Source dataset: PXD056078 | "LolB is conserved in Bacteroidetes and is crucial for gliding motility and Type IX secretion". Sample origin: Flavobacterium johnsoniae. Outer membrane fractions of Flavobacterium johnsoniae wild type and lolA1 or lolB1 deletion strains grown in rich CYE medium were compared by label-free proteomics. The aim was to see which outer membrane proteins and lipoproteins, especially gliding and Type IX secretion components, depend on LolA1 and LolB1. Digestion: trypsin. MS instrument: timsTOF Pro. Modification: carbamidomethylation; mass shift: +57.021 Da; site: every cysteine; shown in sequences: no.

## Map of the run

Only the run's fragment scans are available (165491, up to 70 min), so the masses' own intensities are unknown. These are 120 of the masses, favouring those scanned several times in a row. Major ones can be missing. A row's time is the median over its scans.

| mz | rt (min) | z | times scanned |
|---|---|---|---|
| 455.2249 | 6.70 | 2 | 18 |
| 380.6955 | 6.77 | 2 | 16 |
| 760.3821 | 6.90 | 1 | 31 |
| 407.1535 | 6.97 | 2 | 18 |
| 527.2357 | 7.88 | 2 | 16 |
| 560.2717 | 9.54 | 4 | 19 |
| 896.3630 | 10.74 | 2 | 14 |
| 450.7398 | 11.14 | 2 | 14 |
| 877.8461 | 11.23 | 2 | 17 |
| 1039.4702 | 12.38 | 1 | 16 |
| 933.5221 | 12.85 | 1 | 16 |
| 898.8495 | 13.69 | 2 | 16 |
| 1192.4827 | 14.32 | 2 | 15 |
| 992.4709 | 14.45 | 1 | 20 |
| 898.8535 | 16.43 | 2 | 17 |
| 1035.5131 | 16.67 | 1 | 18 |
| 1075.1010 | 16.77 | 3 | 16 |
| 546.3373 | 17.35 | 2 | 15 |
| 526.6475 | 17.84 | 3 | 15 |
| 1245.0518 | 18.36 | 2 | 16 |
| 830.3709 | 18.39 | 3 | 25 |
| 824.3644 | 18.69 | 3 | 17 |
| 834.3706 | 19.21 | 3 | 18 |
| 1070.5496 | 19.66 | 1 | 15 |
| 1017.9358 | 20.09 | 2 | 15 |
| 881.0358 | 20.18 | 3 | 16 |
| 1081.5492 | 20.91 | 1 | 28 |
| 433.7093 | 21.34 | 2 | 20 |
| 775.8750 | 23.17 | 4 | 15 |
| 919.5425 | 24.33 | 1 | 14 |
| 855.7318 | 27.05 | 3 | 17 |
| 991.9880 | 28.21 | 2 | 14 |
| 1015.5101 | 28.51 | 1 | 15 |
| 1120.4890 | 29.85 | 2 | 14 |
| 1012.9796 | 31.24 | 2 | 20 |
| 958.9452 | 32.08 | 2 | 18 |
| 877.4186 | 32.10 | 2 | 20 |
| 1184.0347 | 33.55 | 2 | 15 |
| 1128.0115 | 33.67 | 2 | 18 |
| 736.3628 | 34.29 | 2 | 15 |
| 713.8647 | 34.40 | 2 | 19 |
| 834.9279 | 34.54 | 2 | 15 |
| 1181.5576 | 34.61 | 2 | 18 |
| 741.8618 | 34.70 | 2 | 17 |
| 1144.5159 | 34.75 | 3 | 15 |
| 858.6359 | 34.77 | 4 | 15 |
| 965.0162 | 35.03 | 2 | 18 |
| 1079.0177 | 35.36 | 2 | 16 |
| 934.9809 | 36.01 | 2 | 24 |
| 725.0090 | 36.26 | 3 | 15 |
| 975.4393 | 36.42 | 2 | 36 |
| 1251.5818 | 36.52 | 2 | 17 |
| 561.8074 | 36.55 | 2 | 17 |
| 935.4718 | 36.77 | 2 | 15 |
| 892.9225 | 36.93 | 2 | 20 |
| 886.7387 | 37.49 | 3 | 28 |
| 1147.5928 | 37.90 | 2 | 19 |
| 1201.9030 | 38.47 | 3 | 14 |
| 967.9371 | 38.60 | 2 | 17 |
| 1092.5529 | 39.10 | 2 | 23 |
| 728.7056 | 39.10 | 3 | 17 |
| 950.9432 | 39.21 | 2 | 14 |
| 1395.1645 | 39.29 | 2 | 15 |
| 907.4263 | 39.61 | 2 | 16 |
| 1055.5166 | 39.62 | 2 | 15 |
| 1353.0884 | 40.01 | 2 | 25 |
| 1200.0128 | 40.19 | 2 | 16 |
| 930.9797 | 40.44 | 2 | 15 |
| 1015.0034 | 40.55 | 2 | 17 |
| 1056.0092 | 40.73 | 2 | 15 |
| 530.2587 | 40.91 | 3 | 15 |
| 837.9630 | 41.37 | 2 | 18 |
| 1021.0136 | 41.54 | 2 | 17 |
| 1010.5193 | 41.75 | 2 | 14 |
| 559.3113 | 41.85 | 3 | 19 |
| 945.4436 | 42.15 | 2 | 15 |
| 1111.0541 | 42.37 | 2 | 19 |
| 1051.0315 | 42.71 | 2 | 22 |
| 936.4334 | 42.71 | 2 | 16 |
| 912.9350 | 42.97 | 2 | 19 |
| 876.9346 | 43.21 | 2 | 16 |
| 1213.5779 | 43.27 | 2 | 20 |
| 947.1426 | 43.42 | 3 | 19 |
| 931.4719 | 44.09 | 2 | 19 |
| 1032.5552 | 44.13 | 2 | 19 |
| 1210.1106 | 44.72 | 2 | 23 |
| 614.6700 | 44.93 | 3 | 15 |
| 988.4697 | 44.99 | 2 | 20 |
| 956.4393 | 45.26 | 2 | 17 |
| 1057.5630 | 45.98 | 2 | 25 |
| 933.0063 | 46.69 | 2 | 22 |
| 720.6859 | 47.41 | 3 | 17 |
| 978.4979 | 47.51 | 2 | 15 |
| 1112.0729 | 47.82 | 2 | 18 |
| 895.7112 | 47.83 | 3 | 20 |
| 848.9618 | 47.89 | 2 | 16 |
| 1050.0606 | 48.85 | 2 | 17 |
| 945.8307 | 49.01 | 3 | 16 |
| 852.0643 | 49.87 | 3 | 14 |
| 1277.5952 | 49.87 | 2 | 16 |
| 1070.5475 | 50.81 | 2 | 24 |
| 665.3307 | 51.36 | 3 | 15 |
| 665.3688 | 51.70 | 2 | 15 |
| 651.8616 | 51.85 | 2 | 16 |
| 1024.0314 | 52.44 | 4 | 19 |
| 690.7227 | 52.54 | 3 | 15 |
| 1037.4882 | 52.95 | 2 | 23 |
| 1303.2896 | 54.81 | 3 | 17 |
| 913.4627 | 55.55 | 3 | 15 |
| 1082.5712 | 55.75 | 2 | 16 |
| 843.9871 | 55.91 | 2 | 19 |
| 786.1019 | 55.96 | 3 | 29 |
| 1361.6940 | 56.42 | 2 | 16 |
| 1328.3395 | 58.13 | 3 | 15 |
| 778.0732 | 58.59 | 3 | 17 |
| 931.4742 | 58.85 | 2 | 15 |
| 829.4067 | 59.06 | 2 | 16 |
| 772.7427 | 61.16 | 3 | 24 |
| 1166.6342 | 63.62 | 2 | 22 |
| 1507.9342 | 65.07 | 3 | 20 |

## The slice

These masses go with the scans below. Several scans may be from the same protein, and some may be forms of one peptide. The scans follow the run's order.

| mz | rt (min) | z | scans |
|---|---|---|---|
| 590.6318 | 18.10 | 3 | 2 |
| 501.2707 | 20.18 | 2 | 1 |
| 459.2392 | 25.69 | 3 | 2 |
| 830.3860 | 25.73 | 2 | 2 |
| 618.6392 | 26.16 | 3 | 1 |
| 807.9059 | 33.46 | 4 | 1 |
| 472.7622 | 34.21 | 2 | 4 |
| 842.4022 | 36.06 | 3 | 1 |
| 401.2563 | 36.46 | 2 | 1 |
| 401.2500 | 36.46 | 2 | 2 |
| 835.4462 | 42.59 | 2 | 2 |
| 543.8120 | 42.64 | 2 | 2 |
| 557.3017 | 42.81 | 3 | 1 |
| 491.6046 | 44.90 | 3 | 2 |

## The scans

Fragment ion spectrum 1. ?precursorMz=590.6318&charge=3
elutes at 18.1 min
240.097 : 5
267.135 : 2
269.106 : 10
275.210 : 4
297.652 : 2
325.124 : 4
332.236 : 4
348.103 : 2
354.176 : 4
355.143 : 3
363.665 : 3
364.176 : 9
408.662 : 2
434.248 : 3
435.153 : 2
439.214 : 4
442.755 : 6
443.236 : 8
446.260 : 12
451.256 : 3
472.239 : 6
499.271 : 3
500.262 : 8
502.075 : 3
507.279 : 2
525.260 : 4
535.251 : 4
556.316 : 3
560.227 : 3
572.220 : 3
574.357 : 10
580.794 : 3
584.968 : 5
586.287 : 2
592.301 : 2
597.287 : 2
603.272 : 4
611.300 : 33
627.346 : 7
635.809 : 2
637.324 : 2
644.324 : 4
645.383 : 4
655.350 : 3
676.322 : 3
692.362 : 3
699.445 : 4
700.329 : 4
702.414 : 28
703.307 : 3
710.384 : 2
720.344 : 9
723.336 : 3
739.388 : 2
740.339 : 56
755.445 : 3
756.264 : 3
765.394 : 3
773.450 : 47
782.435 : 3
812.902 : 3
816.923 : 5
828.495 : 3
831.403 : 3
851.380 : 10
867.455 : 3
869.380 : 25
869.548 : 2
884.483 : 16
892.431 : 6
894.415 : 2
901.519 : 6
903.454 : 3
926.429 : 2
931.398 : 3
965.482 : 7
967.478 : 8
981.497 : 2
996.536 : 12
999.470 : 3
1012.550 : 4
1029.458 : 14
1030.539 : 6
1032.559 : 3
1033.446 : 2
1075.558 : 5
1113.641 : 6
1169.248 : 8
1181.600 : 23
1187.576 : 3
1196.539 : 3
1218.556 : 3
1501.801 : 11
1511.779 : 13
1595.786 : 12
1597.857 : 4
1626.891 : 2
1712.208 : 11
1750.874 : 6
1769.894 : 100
Top candidate: HMLTQEEQAGAKDALK, high
From: Zinc metallopeptidase (SAMN05444388_11180, A0A1M7EYP1)
Peak assignments: y(4) = 446.260, y(5) = 574.357, y(6) = 645.383, y(7) = 702.414, y(8) = 773.450, y(9) = 901.519, y(9)(2+) = 451.256, y(10) = 1030.539, y(12)(2+) = 644.324, y(14) = 1501.801, y(15)(2+) = 816.923, b(2) = 269.106, b(5) = 611.300, b(6) = 740.339, b(7) = 869.380, b(11) = 1196.539, b(13)(2+) = 720.344, y(8)-H2O = 755.445, y(9)-NH3 = 884.483, y(10)-H2O = 1012.550, y(12)-NH3(2+) = 635.809, b(3)-H2O = 364.176, b(7)-H2O = 851.380, parent-NH3(3+) = 584.968, parent = 1769.894, int LTQE = 472.239

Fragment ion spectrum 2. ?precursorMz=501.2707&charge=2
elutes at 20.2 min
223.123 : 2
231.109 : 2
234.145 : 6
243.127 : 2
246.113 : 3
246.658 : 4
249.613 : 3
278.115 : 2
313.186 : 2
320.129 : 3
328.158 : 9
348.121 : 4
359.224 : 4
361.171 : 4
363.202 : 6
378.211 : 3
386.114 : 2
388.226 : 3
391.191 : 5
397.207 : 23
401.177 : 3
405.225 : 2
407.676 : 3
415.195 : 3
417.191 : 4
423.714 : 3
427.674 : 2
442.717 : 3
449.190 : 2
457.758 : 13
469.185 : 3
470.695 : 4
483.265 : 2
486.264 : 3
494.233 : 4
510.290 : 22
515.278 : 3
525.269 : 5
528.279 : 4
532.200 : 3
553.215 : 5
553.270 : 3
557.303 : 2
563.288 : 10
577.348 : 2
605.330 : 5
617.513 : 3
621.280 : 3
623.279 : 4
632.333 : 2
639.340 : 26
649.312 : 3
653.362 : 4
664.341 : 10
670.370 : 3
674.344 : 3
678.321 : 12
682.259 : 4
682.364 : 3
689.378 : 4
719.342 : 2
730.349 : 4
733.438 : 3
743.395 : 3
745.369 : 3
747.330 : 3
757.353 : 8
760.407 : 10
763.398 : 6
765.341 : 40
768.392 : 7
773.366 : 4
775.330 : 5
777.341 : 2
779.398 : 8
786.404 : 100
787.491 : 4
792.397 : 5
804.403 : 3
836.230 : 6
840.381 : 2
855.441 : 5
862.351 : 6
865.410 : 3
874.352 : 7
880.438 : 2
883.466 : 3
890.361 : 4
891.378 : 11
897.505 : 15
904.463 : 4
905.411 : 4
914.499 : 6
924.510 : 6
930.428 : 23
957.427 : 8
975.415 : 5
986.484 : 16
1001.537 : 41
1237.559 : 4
Top candidate: SKFELYSK, high
From: Zinc metallopeptidase (SAMN05444388_11180, A0A1M7EYP1)
Peak assignments: y(2) = 234.145, y(3) = 397.207, y(4) = 510.290, y(5) = 639.340, y(6) = 786.404, y(7) = 914.499, y(7)(2+) = 457.758, b(3) = 363.202, b(5) = 605.330, b(6) = 768.392, b(7) = 855.441, parent = 1001.537, int FELY = 553.270

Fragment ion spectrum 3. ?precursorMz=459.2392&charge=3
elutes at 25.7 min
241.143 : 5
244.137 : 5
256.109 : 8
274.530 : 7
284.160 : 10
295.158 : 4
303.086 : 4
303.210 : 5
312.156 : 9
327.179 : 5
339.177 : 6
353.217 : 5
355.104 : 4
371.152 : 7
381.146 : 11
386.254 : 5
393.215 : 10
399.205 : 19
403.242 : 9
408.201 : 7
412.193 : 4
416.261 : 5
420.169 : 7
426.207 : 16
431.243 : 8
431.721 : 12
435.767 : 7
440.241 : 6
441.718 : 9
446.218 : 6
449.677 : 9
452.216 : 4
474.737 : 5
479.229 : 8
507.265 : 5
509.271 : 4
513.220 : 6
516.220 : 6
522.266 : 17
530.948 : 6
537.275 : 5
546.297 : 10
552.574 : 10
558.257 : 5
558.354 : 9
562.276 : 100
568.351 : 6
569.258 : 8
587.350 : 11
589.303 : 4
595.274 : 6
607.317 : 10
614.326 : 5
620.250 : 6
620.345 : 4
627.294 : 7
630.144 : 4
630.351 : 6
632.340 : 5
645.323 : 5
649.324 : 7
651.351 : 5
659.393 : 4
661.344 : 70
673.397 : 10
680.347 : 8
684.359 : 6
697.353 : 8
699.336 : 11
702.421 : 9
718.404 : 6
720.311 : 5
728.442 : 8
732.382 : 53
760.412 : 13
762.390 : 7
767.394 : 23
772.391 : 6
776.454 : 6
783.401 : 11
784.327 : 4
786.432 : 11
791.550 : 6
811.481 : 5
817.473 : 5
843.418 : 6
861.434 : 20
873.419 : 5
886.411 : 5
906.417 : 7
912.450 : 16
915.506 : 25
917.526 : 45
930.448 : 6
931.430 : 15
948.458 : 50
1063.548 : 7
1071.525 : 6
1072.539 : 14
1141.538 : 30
Top candidate: TVNLSEAVYSHR, high
From: Zinc metallopeptidase (SAMN05444388_11180, A0A1M7EYP1)
Peak assignments: y(4) = 562.276, y(5) = 661.344, y(6) = 732.382, y(8) = 948.458, y(8)(2+) = 474.737, y(7)-H2O = 843.418, y(8)-H2O = 930.448, y(8)-NH3 = 931.430, y(9)-H2O(2+) = 522.266, b(7)-H2O = 697.353

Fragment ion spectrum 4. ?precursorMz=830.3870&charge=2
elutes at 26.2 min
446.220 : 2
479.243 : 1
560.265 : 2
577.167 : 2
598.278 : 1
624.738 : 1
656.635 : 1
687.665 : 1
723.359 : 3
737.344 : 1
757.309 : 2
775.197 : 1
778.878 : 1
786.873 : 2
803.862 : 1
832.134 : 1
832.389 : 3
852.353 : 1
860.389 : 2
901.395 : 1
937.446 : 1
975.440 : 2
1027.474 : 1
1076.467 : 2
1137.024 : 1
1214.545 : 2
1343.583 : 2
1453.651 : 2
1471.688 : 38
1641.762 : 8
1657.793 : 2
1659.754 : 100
Top candidate: STPGQLTDHYNPSDK, high
From: Zinc metallopeptidase (SAMN05444388_11180, A0A1M7EYP1)
Peak assignments: y(4) = 446.220, y(5) = 560.265, y(7) = 860.389, y(9) = 1076.467, y(13) = 1471.688, y(14)(2+) = 786.873, b(9) = 937.446, b(11) = 1214.545, y(13)-H2O = 1453.651, parent = 1659.754

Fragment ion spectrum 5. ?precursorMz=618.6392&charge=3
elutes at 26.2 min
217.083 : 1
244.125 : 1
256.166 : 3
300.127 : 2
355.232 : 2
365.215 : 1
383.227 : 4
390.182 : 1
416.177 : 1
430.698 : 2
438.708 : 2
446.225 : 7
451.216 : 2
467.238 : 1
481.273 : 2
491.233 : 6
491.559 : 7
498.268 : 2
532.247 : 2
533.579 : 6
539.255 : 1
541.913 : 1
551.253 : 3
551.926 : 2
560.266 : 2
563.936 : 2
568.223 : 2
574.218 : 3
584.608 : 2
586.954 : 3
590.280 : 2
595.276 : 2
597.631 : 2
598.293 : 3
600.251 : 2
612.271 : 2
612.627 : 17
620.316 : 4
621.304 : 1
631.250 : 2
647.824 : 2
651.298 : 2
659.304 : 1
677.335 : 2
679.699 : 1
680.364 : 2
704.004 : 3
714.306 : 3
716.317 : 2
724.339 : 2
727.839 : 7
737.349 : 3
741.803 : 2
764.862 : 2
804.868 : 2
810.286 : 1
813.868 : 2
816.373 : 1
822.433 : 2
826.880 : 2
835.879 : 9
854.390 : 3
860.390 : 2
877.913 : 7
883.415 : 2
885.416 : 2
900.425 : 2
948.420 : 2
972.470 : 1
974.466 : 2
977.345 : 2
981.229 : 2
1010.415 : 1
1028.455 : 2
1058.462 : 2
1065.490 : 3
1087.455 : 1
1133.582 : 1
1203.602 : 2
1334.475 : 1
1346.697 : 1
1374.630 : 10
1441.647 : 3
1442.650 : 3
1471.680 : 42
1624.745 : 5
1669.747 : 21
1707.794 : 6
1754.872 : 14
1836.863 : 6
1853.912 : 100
Relative to scan 4, the neutral mass is about 194.14 Da heavier. The peaks in common include that scan's y(4), y(5), y(7) and y(13).
Top candidate: VIST[Dehydrated]PGQLTDHYNPSDK, low; else VIS[Dehydrated]TPGQLTDHYNPSDK, low
Localization is not certain.
From: Zinc metallopeptidase (SAMN05444388_11180, A0A1M7EYP1)
Peak assignments for the first candidate: y(4) = 446.225, y(5) = 560.266, y(7) = 860.390, y(7)(2+) = 430.698, y(10)(2+) = 595.276, y(11)(2+) = 659.304, y(12) = 1374.630, y(13) = 1471.680, y(16)(2+) = 877.913, b(4) = 383.227, b(12)(2+) = 647.824, b(16) = 1707.794, b(16)(2+) = 854.390, y(2)-H2O = 244.125, y(9)-H2O = 1058.462, y(13)-NH3(2+) = 727.839, b(4)-H2O = 365.215, a(4) = 355.232, parent-H2O(3+) = 612.627

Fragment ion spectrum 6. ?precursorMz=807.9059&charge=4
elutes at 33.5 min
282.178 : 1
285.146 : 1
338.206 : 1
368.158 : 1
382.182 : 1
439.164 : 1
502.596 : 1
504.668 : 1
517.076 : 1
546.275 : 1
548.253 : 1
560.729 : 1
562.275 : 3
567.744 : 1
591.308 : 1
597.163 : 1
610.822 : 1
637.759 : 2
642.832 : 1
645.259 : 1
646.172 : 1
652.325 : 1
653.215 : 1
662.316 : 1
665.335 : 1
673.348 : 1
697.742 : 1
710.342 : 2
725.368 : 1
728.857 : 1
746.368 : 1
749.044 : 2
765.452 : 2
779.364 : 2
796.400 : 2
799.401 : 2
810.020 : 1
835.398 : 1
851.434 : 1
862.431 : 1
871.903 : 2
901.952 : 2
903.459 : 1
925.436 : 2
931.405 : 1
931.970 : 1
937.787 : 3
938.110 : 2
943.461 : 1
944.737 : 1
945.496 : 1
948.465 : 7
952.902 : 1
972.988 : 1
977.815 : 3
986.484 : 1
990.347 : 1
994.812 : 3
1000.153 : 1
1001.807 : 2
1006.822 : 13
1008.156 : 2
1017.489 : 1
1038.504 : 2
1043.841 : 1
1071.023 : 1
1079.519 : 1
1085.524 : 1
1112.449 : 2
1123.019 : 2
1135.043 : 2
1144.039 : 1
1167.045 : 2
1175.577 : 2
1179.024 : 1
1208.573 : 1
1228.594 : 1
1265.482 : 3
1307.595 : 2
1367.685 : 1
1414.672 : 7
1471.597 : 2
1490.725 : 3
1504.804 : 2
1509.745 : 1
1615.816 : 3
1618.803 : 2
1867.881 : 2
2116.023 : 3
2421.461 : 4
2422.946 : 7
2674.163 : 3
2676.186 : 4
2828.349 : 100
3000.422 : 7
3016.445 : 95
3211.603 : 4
Top candidate: VISTPGQLTDHYNPSDKTVNLSEAVYSHR, fairly high
From: Zinc metallopeptidase (SAMN05444388_11180, A0A1M7EYP1)
Peak assignments: y(4) = 562.275, y(8) = 948.465, y(10) = 1175.577, y(14) = 1618.803, y(16)(2+) = 901.952, y(25) = 2828.349, y(25)(2+) = 1414.672, y(25)(3+) = 943.461, y(27) = 3016.445, y(28)(3+) = 1043.841, b(18)(3+) = 652.325, y(3)-NH3 = 382.182, y(21)-NH3(2+) = 1208.573, b(3)-H2O = 282.178

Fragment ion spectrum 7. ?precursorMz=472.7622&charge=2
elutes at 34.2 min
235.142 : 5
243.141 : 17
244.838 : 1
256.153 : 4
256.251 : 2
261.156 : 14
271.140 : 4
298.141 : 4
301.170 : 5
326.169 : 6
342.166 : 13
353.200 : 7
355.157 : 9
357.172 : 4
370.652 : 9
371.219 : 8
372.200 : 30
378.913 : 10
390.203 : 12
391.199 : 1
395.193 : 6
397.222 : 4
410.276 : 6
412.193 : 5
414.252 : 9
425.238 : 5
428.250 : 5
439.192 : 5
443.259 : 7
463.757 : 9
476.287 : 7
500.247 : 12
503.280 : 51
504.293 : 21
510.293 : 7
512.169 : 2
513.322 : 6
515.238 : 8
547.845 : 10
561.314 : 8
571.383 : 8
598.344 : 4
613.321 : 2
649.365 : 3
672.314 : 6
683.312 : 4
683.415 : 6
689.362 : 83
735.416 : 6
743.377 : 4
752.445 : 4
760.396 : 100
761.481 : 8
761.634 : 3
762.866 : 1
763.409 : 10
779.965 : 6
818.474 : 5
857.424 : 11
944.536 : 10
Top candidate: ALAWLENK, high
From: Zinc metallopeptidase (SAMN05444388_11180, A0A1M7EYP1)
Peak assignments: y(2) = 261.156, y(3) = 390.203, y(4) = 503.280, y(5) = 689.362, y(6) = 760.396, y(4)-H2O(2+) = 243.141, y(6)-NH3 = 743.377, parent-H2O(2+) = 463.757, int AWLE = 500.247

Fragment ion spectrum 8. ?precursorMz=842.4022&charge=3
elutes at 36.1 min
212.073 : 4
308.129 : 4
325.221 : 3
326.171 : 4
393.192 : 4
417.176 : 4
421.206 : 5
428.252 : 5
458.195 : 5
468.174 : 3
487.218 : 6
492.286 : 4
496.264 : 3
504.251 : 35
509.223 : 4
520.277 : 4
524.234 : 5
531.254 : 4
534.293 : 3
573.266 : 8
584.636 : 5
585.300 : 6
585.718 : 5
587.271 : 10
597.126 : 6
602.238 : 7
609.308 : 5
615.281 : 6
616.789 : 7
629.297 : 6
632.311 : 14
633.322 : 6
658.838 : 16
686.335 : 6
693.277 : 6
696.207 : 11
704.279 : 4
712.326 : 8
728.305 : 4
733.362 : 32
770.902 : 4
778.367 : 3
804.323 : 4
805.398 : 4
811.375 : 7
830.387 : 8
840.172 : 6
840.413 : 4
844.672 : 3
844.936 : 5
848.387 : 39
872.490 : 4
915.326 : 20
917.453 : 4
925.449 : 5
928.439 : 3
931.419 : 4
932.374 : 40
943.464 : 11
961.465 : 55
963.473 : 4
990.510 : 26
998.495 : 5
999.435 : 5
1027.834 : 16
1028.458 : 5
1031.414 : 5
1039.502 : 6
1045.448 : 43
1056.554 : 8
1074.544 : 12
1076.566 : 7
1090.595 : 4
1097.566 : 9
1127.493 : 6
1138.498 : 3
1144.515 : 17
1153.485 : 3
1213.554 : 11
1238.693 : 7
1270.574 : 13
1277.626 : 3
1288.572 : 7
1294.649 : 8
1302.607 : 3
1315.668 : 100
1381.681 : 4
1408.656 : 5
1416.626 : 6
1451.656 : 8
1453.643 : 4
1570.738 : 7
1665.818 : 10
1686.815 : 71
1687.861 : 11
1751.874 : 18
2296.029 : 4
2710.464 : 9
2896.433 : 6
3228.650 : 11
Top candidate: NNSTSDGQQIVSGYIIDTQTNNR, high
From: CarboxypepD_reg-like domain-containing protein (Fjoh_4789, A5FAH9)
Peak assignments: y(4) = 504.251, y(5) = 632.311, y(6) = 733.362, y(7) = 848.387, y(8) = 961.465, y(9) = 1074.544, y(11) = 1294.649, y(12) = 1381.681, b(4) = 417.176, b(8) = 804.323, b(9) = 932.374, b(10) = 1045.448, b(11) = 1144.515, b(13) = 1288.572, b(14) = 1451.656, y(4)-NH3 = 487.218, y(5)-NH3 = 615.281, y(7)-H2O = 830.387, y(8)-H2O = 943.464, y(9)-H2O = 1056.554, y(11)-NH3 = 1277.626, b(9)-NH3 = 915.326, b(11)-NH3 = 1127.493, b(12)-H2O = 1213.554, b(13)-H2O = 1270.574, int SGYI = 421.206, int QIVS = 428.252
Likely co-fragmented peptide: LENTEVNQFELGYK [z=2] - b(5) = 587.271, b(6) = 686.335, b(8) = 928.439, y(8) = 998.495, y(9) = 1097.566, y(13) = 1570.738

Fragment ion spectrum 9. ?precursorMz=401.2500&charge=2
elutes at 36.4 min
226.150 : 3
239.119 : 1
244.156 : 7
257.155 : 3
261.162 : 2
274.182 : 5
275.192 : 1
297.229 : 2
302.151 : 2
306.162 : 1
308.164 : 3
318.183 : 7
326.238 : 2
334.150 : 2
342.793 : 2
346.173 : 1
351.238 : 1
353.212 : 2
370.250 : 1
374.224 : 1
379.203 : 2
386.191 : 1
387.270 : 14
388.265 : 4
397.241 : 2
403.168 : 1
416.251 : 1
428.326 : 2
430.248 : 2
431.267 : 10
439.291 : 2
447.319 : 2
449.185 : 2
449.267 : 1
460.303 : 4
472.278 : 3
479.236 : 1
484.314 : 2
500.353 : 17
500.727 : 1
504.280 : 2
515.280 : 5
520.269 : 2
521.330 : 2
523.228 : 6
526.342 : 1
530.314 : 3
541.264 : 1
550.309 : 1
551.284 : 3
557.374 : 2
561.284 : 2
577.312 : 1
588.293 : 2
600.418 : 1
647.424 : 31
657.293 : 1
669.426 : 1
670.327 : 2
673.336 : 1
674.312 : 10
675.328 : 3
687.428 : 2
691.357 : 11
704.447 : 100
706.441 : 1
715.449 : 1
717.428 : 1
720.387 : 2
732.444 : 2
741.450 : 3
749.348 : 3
Top candidate: PGFIIVR, high
From: CarboxypepD_reg-like domain-containing protein (Fjoh_4789, A5FAH9)
Peak assignments: y(2) = 274.182, y(3) = 387.270, y(4) = 500.353, y(5) = 647.424, y(6) = 704.447, b(3) = 302.151, y(3)-NH3 = 370.250, y(6)-NH3 = 687.428, int GFI = 318.183, int GFII = 431.267

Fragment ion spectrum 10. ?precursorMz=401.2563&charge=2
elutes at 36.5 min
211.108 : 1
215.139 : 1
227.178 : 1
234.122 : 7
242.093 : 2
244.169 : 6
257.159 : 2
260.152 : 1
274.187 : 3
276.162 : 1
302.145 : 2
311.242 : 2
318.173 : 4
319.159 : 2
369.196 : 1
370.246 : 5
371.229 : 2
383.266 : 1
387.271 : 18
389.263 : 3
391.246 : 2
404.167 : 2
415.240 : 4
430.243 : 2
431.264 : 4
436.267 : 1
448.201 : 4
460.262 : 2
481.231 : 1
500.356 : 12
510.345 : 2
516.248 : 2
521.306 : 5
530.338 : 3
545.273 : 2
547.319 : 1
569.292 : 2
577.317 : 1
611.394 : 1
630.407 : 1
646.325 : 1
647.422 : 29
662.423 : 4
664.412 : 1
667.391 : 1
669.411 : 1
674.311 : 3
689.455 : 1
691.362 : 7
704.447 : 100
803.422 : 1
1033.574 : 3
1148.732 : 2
The same precursor as scan 9 and at about the same time. Recurring here: scan 9's b(3), y(2), y(3), y(4), y(5) and y(6).
Top candidate: PGFIIVR, high
From: CarboxypepD_reg-like domain-containing protein (Fjoh_4789, A5FAH9)
Peak assignments: y(2) = 274.187, y(3) = 387.271, y(4) = 500.356, y(5) = 647.422, y(6) = 704.447, b(3) = 302.145, b(4) = 415.240, y(2)-NH3 = 257.159, y(3)-NH3 = 370.246, int GFII = 431.264

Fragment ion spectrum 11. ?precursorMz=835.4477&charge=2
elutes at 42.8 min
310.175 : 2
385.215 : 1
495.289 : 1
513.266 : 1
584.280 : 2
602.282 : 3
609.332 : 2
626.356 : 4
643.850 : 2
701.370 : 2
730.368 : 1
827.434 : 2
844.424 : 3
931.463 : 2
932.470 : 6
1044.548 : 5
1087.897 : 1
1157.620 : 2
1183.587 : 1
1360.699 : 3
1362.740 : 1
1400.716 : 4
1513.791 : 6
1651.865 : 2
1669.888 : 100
Top candidate: GVLDQLLSNKYEYK, high
From: CarboxypepD_reg-like domain-containing protein (Fjoh_4789, A5FAH9)
Peak assignments: y(2) = 310.175, y(4) = 602.282, y(5) = 730.368, y(6) = 844.424, y(7) = 931.463, y(8) = 1044.548, y(9) = 1157.620, y(11) = 1400.716, y(12) = 1513.791, b(4) = 385.215, b(5) = 513.266, b(6) = 626.356, b(12) = 1360.699, y(4)-H2O = 584.280, b(6)-NH3 = 609.332, parent = 1669.888

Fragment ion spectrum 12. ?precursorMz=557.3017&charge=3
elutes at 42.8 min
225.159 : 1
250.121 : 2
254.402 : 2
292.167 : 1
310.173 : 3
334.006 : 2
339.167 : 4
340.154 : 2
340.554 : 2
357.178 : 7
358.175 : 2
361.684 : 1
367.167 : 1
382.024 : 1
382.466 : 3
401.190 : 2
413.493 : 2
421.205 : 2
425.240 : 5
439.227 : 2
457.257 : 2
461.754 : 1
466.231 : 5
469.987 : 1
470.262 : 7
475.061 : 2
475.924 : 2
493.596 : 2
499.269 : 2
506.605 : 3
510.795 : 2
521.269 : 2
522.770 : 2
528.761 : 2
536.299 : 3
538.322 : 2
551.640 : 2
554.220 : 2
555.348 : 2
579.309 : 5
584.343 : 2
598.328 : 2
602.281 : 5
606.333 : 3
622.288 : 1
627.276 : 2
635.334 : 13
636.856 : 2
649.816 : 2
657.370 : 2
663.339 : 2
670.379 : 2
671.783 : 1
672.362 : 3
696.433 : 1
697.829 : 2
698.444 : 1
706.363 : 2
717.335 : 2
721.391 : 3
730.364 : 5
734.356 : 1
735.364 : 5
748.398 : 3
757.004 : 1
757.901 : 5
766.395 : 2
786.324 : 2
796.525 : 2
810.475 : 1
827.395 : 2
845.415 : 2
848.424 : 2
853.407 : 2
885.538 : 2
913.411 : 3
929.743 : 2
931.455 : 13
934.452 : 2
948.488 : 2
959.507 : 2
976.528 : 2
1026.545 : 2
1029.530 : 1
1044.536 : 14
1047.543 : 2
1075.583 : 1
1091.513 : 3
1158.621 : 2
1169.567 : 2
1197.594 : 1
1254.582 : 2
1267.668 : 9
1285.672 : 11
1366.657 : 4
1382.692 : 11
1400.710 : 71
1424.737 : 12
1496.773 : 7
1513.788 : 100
Same neutral mass as scan 11, in a different charge state and at about the same time. Shared peaks include that scan's y(2), y(4), y(5), y(7), y(8), y(11) and y(12).
Top candidate: GVLDQLLSNKYEYK, high
From: CarboxypepD_reg-like domain-containing protein (Fjoh_4789, A5FAH9)
Peak assignments: y(2) = 310.173, y(3) = 439.227, y(4) = 602.281, y(5) = 730.364, y(7) = 931.455, y(7)(2+) = 466.231, y(8) = 1044.536, y(8)(2+) = 522.770, y(9)(2+) = 579.309, y(10) = 1285.672, y(11) = 1400.710, y(12) = 1513.788, y(2)-H2O = 292.167, y(3)-H2O = 421.205, y(5)-NH3(2+) = 357.178, y(6)-NH3 = 827.395, y(8)-H2O = 1026.545, y(10)-H2O = 1267.668, y(11)-H2O = 1382.692, y(12)-NH3 = 1496.773, y(12)-H2O(2+) = 748.398, int LDQL = 470.262

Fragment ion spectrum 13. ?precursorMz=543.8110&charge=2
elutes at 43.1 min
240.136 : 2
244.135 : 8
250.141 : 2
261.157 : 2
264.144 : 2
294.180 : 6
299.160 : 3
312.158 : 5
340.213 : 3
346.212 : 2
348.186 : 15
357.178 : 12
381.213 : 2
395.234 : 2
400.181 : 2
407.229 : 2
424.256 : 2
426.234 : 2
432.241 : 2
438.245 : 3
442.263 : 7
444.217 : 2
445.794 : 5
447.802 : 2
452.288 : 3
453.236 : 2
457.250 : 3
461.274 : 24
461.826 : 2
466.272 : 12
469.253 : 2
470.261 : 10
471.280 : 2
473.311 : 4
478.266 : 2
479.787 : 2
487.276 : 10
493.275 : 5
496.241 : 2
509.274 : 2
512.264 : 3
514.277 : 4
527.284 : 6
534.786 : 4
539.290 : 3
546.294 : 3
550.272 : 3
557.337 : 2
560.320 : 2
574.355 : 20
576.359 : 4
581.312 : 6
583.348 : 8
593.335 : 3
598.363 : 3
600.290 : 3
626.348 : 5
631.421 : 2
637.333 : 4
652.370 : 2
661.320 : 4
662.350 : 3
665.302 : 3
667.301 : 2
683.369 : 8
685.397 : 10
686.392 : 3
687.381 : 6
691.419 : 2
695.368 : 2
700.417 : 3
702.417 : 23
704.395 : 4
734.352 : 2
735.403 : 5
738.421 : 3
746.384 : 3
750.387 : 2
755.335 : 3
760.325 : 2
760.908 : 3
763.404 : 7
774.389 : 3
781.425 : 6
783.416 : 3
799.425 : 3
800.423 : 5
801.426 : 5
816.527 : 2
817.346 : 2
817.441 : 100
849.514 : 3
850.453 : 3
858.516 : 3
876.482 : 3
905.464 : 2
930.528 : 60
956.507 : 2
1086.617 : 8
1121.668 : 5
Against scan 11, the neutral mass is about 583.27 Da lighter. Shared peaks include scan 11's b(6). Shifted by that mass: scan 11's y(6) to 261.157 (y(2) here), y(7) to 348.186 (y(3) here), y(8) to 461.274 (y(4) here), y(9) to 574.355 (y(5) here), y(11) to 817.441 (y(7) here).
Top candidate: GVLDQLLSNK, high
From: CarboxypepD_reg-like domain-containing protein (Fjoh_4789, A5FAH9)
Peak assignments: y(2) = 261.157, y(3) = 348.186, y(4) = 461.274, y(5) = 574.355, y(6) = 702.417, y(7) = 817.441, y(8) = 930.528, b(6) = 626.348, y(5)-NH3 = 557.337, y(6)-NH3 = 685.397, y(7)-H2O = 799.425, y(7)-NH3 = 800.423, y(8)-NH3(2+) = 457.250, b(5)-NH3 = 496.241, parent = 1086.617, int LDQ = 357.178, int QLLS = 442.263, int LDQL = 470.261

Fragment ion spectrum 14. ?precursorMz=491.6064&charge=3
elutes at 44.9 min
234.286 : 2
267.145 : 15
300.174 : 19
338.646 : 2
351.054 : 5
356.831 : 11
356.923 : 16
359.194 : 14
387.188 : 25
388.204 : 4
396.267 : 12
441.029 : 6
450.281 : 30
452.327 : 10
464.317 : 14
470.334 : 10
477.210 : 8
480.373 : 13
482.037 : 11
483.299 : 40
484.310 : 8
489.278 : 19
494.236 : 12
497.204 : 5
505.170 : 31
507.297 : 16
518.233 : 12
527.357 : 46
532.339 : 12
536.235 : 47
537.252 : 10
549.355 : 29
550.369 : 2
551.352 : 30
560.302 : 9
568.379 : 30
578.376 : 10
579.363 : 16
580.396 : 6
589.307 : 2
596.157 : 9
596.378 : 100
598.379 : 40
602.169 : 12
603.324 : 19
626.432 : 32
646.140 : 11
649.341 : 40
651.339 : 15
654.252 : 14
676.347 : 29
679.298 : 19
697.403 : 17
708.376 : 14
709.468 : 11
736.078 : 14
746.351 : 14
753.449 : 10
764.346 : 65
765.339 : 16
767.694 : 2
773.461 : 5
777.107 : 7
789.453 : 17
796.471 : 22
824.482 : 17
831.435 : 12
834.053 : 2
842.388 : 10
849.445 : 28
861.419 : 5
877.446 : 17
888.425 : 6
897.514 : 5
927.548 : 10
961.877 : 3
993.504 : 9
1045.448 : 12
Top candidate: KPLGSILDLMEEK, high
From: CarboxypepD_reg-like domain-containing protein (Fjoh_4789, A5FAH9)
Peak assignments: y(4) = 536.235, y(6) = 764.346, y(7) = 877.446, b(4) = 396.267, b(5) = 483.299, b(6) = 596.378, b(7) = 709.468, b(8) = 824.482, y(3)-H2O = 387.188, y(4)-H2O = 518.233, y(6)-H2O = 746.351, b(6)-H2O = 578.376, b(6)-NH3 = 579.363

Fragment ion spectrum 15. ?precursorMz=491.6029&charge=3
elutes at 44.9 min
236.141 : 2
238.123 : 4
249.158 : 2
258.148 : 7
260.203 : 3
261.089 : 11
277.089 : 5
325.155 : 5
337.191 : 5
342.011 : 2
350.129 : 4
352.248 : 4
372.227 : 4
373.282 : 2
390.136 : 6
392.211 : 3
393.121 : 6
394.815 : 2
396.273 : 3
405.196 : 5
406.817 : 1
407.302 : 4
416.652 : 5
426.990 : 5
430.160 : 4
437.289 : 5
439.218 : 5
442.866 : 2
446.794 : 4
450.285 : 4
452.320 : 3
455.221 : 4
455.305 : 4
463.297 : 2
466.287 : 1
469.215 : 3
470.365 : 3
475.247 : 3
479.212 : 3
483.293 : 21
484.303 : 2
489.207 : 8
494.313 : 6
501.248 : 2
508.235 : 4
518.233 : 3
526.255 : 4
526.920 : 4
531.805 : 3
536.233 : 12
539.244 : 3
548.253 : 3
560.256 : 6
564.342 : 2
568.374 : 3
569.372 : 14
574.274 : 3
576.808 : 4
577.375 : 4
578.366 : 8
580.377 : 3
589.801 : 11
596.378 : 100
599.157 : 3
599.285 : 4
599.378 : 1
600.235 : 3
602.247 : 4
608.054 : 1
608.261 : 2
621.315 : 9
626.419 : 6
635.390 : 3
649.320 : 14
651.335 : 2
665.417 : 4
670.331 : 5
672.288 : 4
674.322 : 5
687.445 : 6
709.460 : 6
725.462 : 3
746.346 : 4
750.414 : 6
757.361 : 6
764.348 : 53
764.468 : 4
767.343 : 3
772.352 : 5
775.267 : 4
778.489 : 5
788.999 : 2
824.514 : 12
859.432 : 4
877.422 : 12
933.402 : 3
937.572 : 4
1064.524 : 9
The same precursor as scan 14 and at about the same time. The peaks in common include that scan's b(5), b(6), b(7), y(4) and y(6).
Top candidate: KPLGSILDLMEEK, high
From: CarboxypepD_reg-like domain-containing protein (Fjoh_4789, A5FAH9)
Peak assignments: y(3) = 405.196, y(4) = 536.233, y(5) = 649.320, y(6) = 764.348, y(7) = 877.422, y(7)(2+) = 439.218, b(5) = 483.293, b(6) = 596.378, b(7) = 709.460, b(9) = 937.572, y(2)-H2O = 258.148, y(4)-H2O = 518.233, y(6)-H2O = 746.346, y(7)-H2O = 859.432, b(6)-H2O = 578.366, int ME = 261.089

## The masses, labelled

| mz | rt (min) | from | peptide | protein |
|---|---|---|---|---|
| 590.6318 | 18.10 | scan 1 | HMLTQEEQAGAKDALK | Zinc metallopeptidase (A0A1M7EYP1) |
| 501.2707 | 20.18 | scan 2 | SKFELYSK | Zinc metallopeptidase (A0A1M7EYP1) |
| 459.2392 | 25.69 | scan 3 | TVNLSEAVYSHR | Zinc metallopeptidase (A0A1M7EYP1) |
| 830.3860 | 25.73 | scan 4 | STPGQLTDHYNPSDK | Zinc metallopeptidase (A0A1M7EYP1) |
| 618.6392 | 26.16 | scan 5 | VIST[Dehydrated]PGQLTDHYNPSDK (site uncertain) | Zinc metallopeptidase (A0A1M7EYP1) |
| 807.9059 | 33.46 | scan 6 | VISTPGQLTDHYNPSDKTVNLSEAVYSHR | Zinc metallopeptidase (A0A1M7EYP1) |
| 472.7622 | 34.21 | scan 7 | ALAWLENK | Zinc metallopeptidase (A0A1M7EYP1) |
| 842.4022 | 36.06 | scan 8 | NNSTSDGQQIVSGYIIDTQTNNR | CarboxypepD_reg-like domain-containing protein (A5FAH9) |
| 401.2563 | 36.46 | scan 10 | PGFIIVR | CarboxypepD_reg-like domain-containing protein (A5FAH9) |
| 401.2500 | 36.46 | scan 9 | PGFIIVR | CarboxypepD_reg-like domain-containing protein (A5FAH9) |
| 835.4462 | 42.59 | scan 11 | GVLDQLLSNKYEYK | CarboxypepD_reg-like domain-containing protein (A5FAH9) |
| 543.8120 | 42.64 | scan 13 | GVLDQLLSNK | CarboxypepD_reg-like domain-containing protein (A5FAH9) |
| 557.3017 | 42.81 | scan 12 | GVLDQLLSNKYEYK | CarboxypepD_reg-like domain-containing protein (A5FAH9) |
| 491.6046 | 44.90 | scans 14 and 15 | KPLGSILDLMEEK | CarboxypepD_reg-like domain-containing protein (A5FAH9) |

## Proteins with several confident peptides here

- Scans 1, 2, 3, 4, 5, 6 and 7: 7 peptides of Zinc metallopeptidase (SAMN05444388_11180, A0A1M7EYP1). These scans cover residues 25-32, 59-87 and 175-198 of its 227 residues.
- Scans 8, 9, 10, 11, 12, 13, 14 and 15: 5 peptides of CarboxypepD_reg-like domain-containing protein (Fjoh_4789, A5FAH9). These scans cover residues 41-53, 82-95, 98-104 and 117-139 of its 587 residues.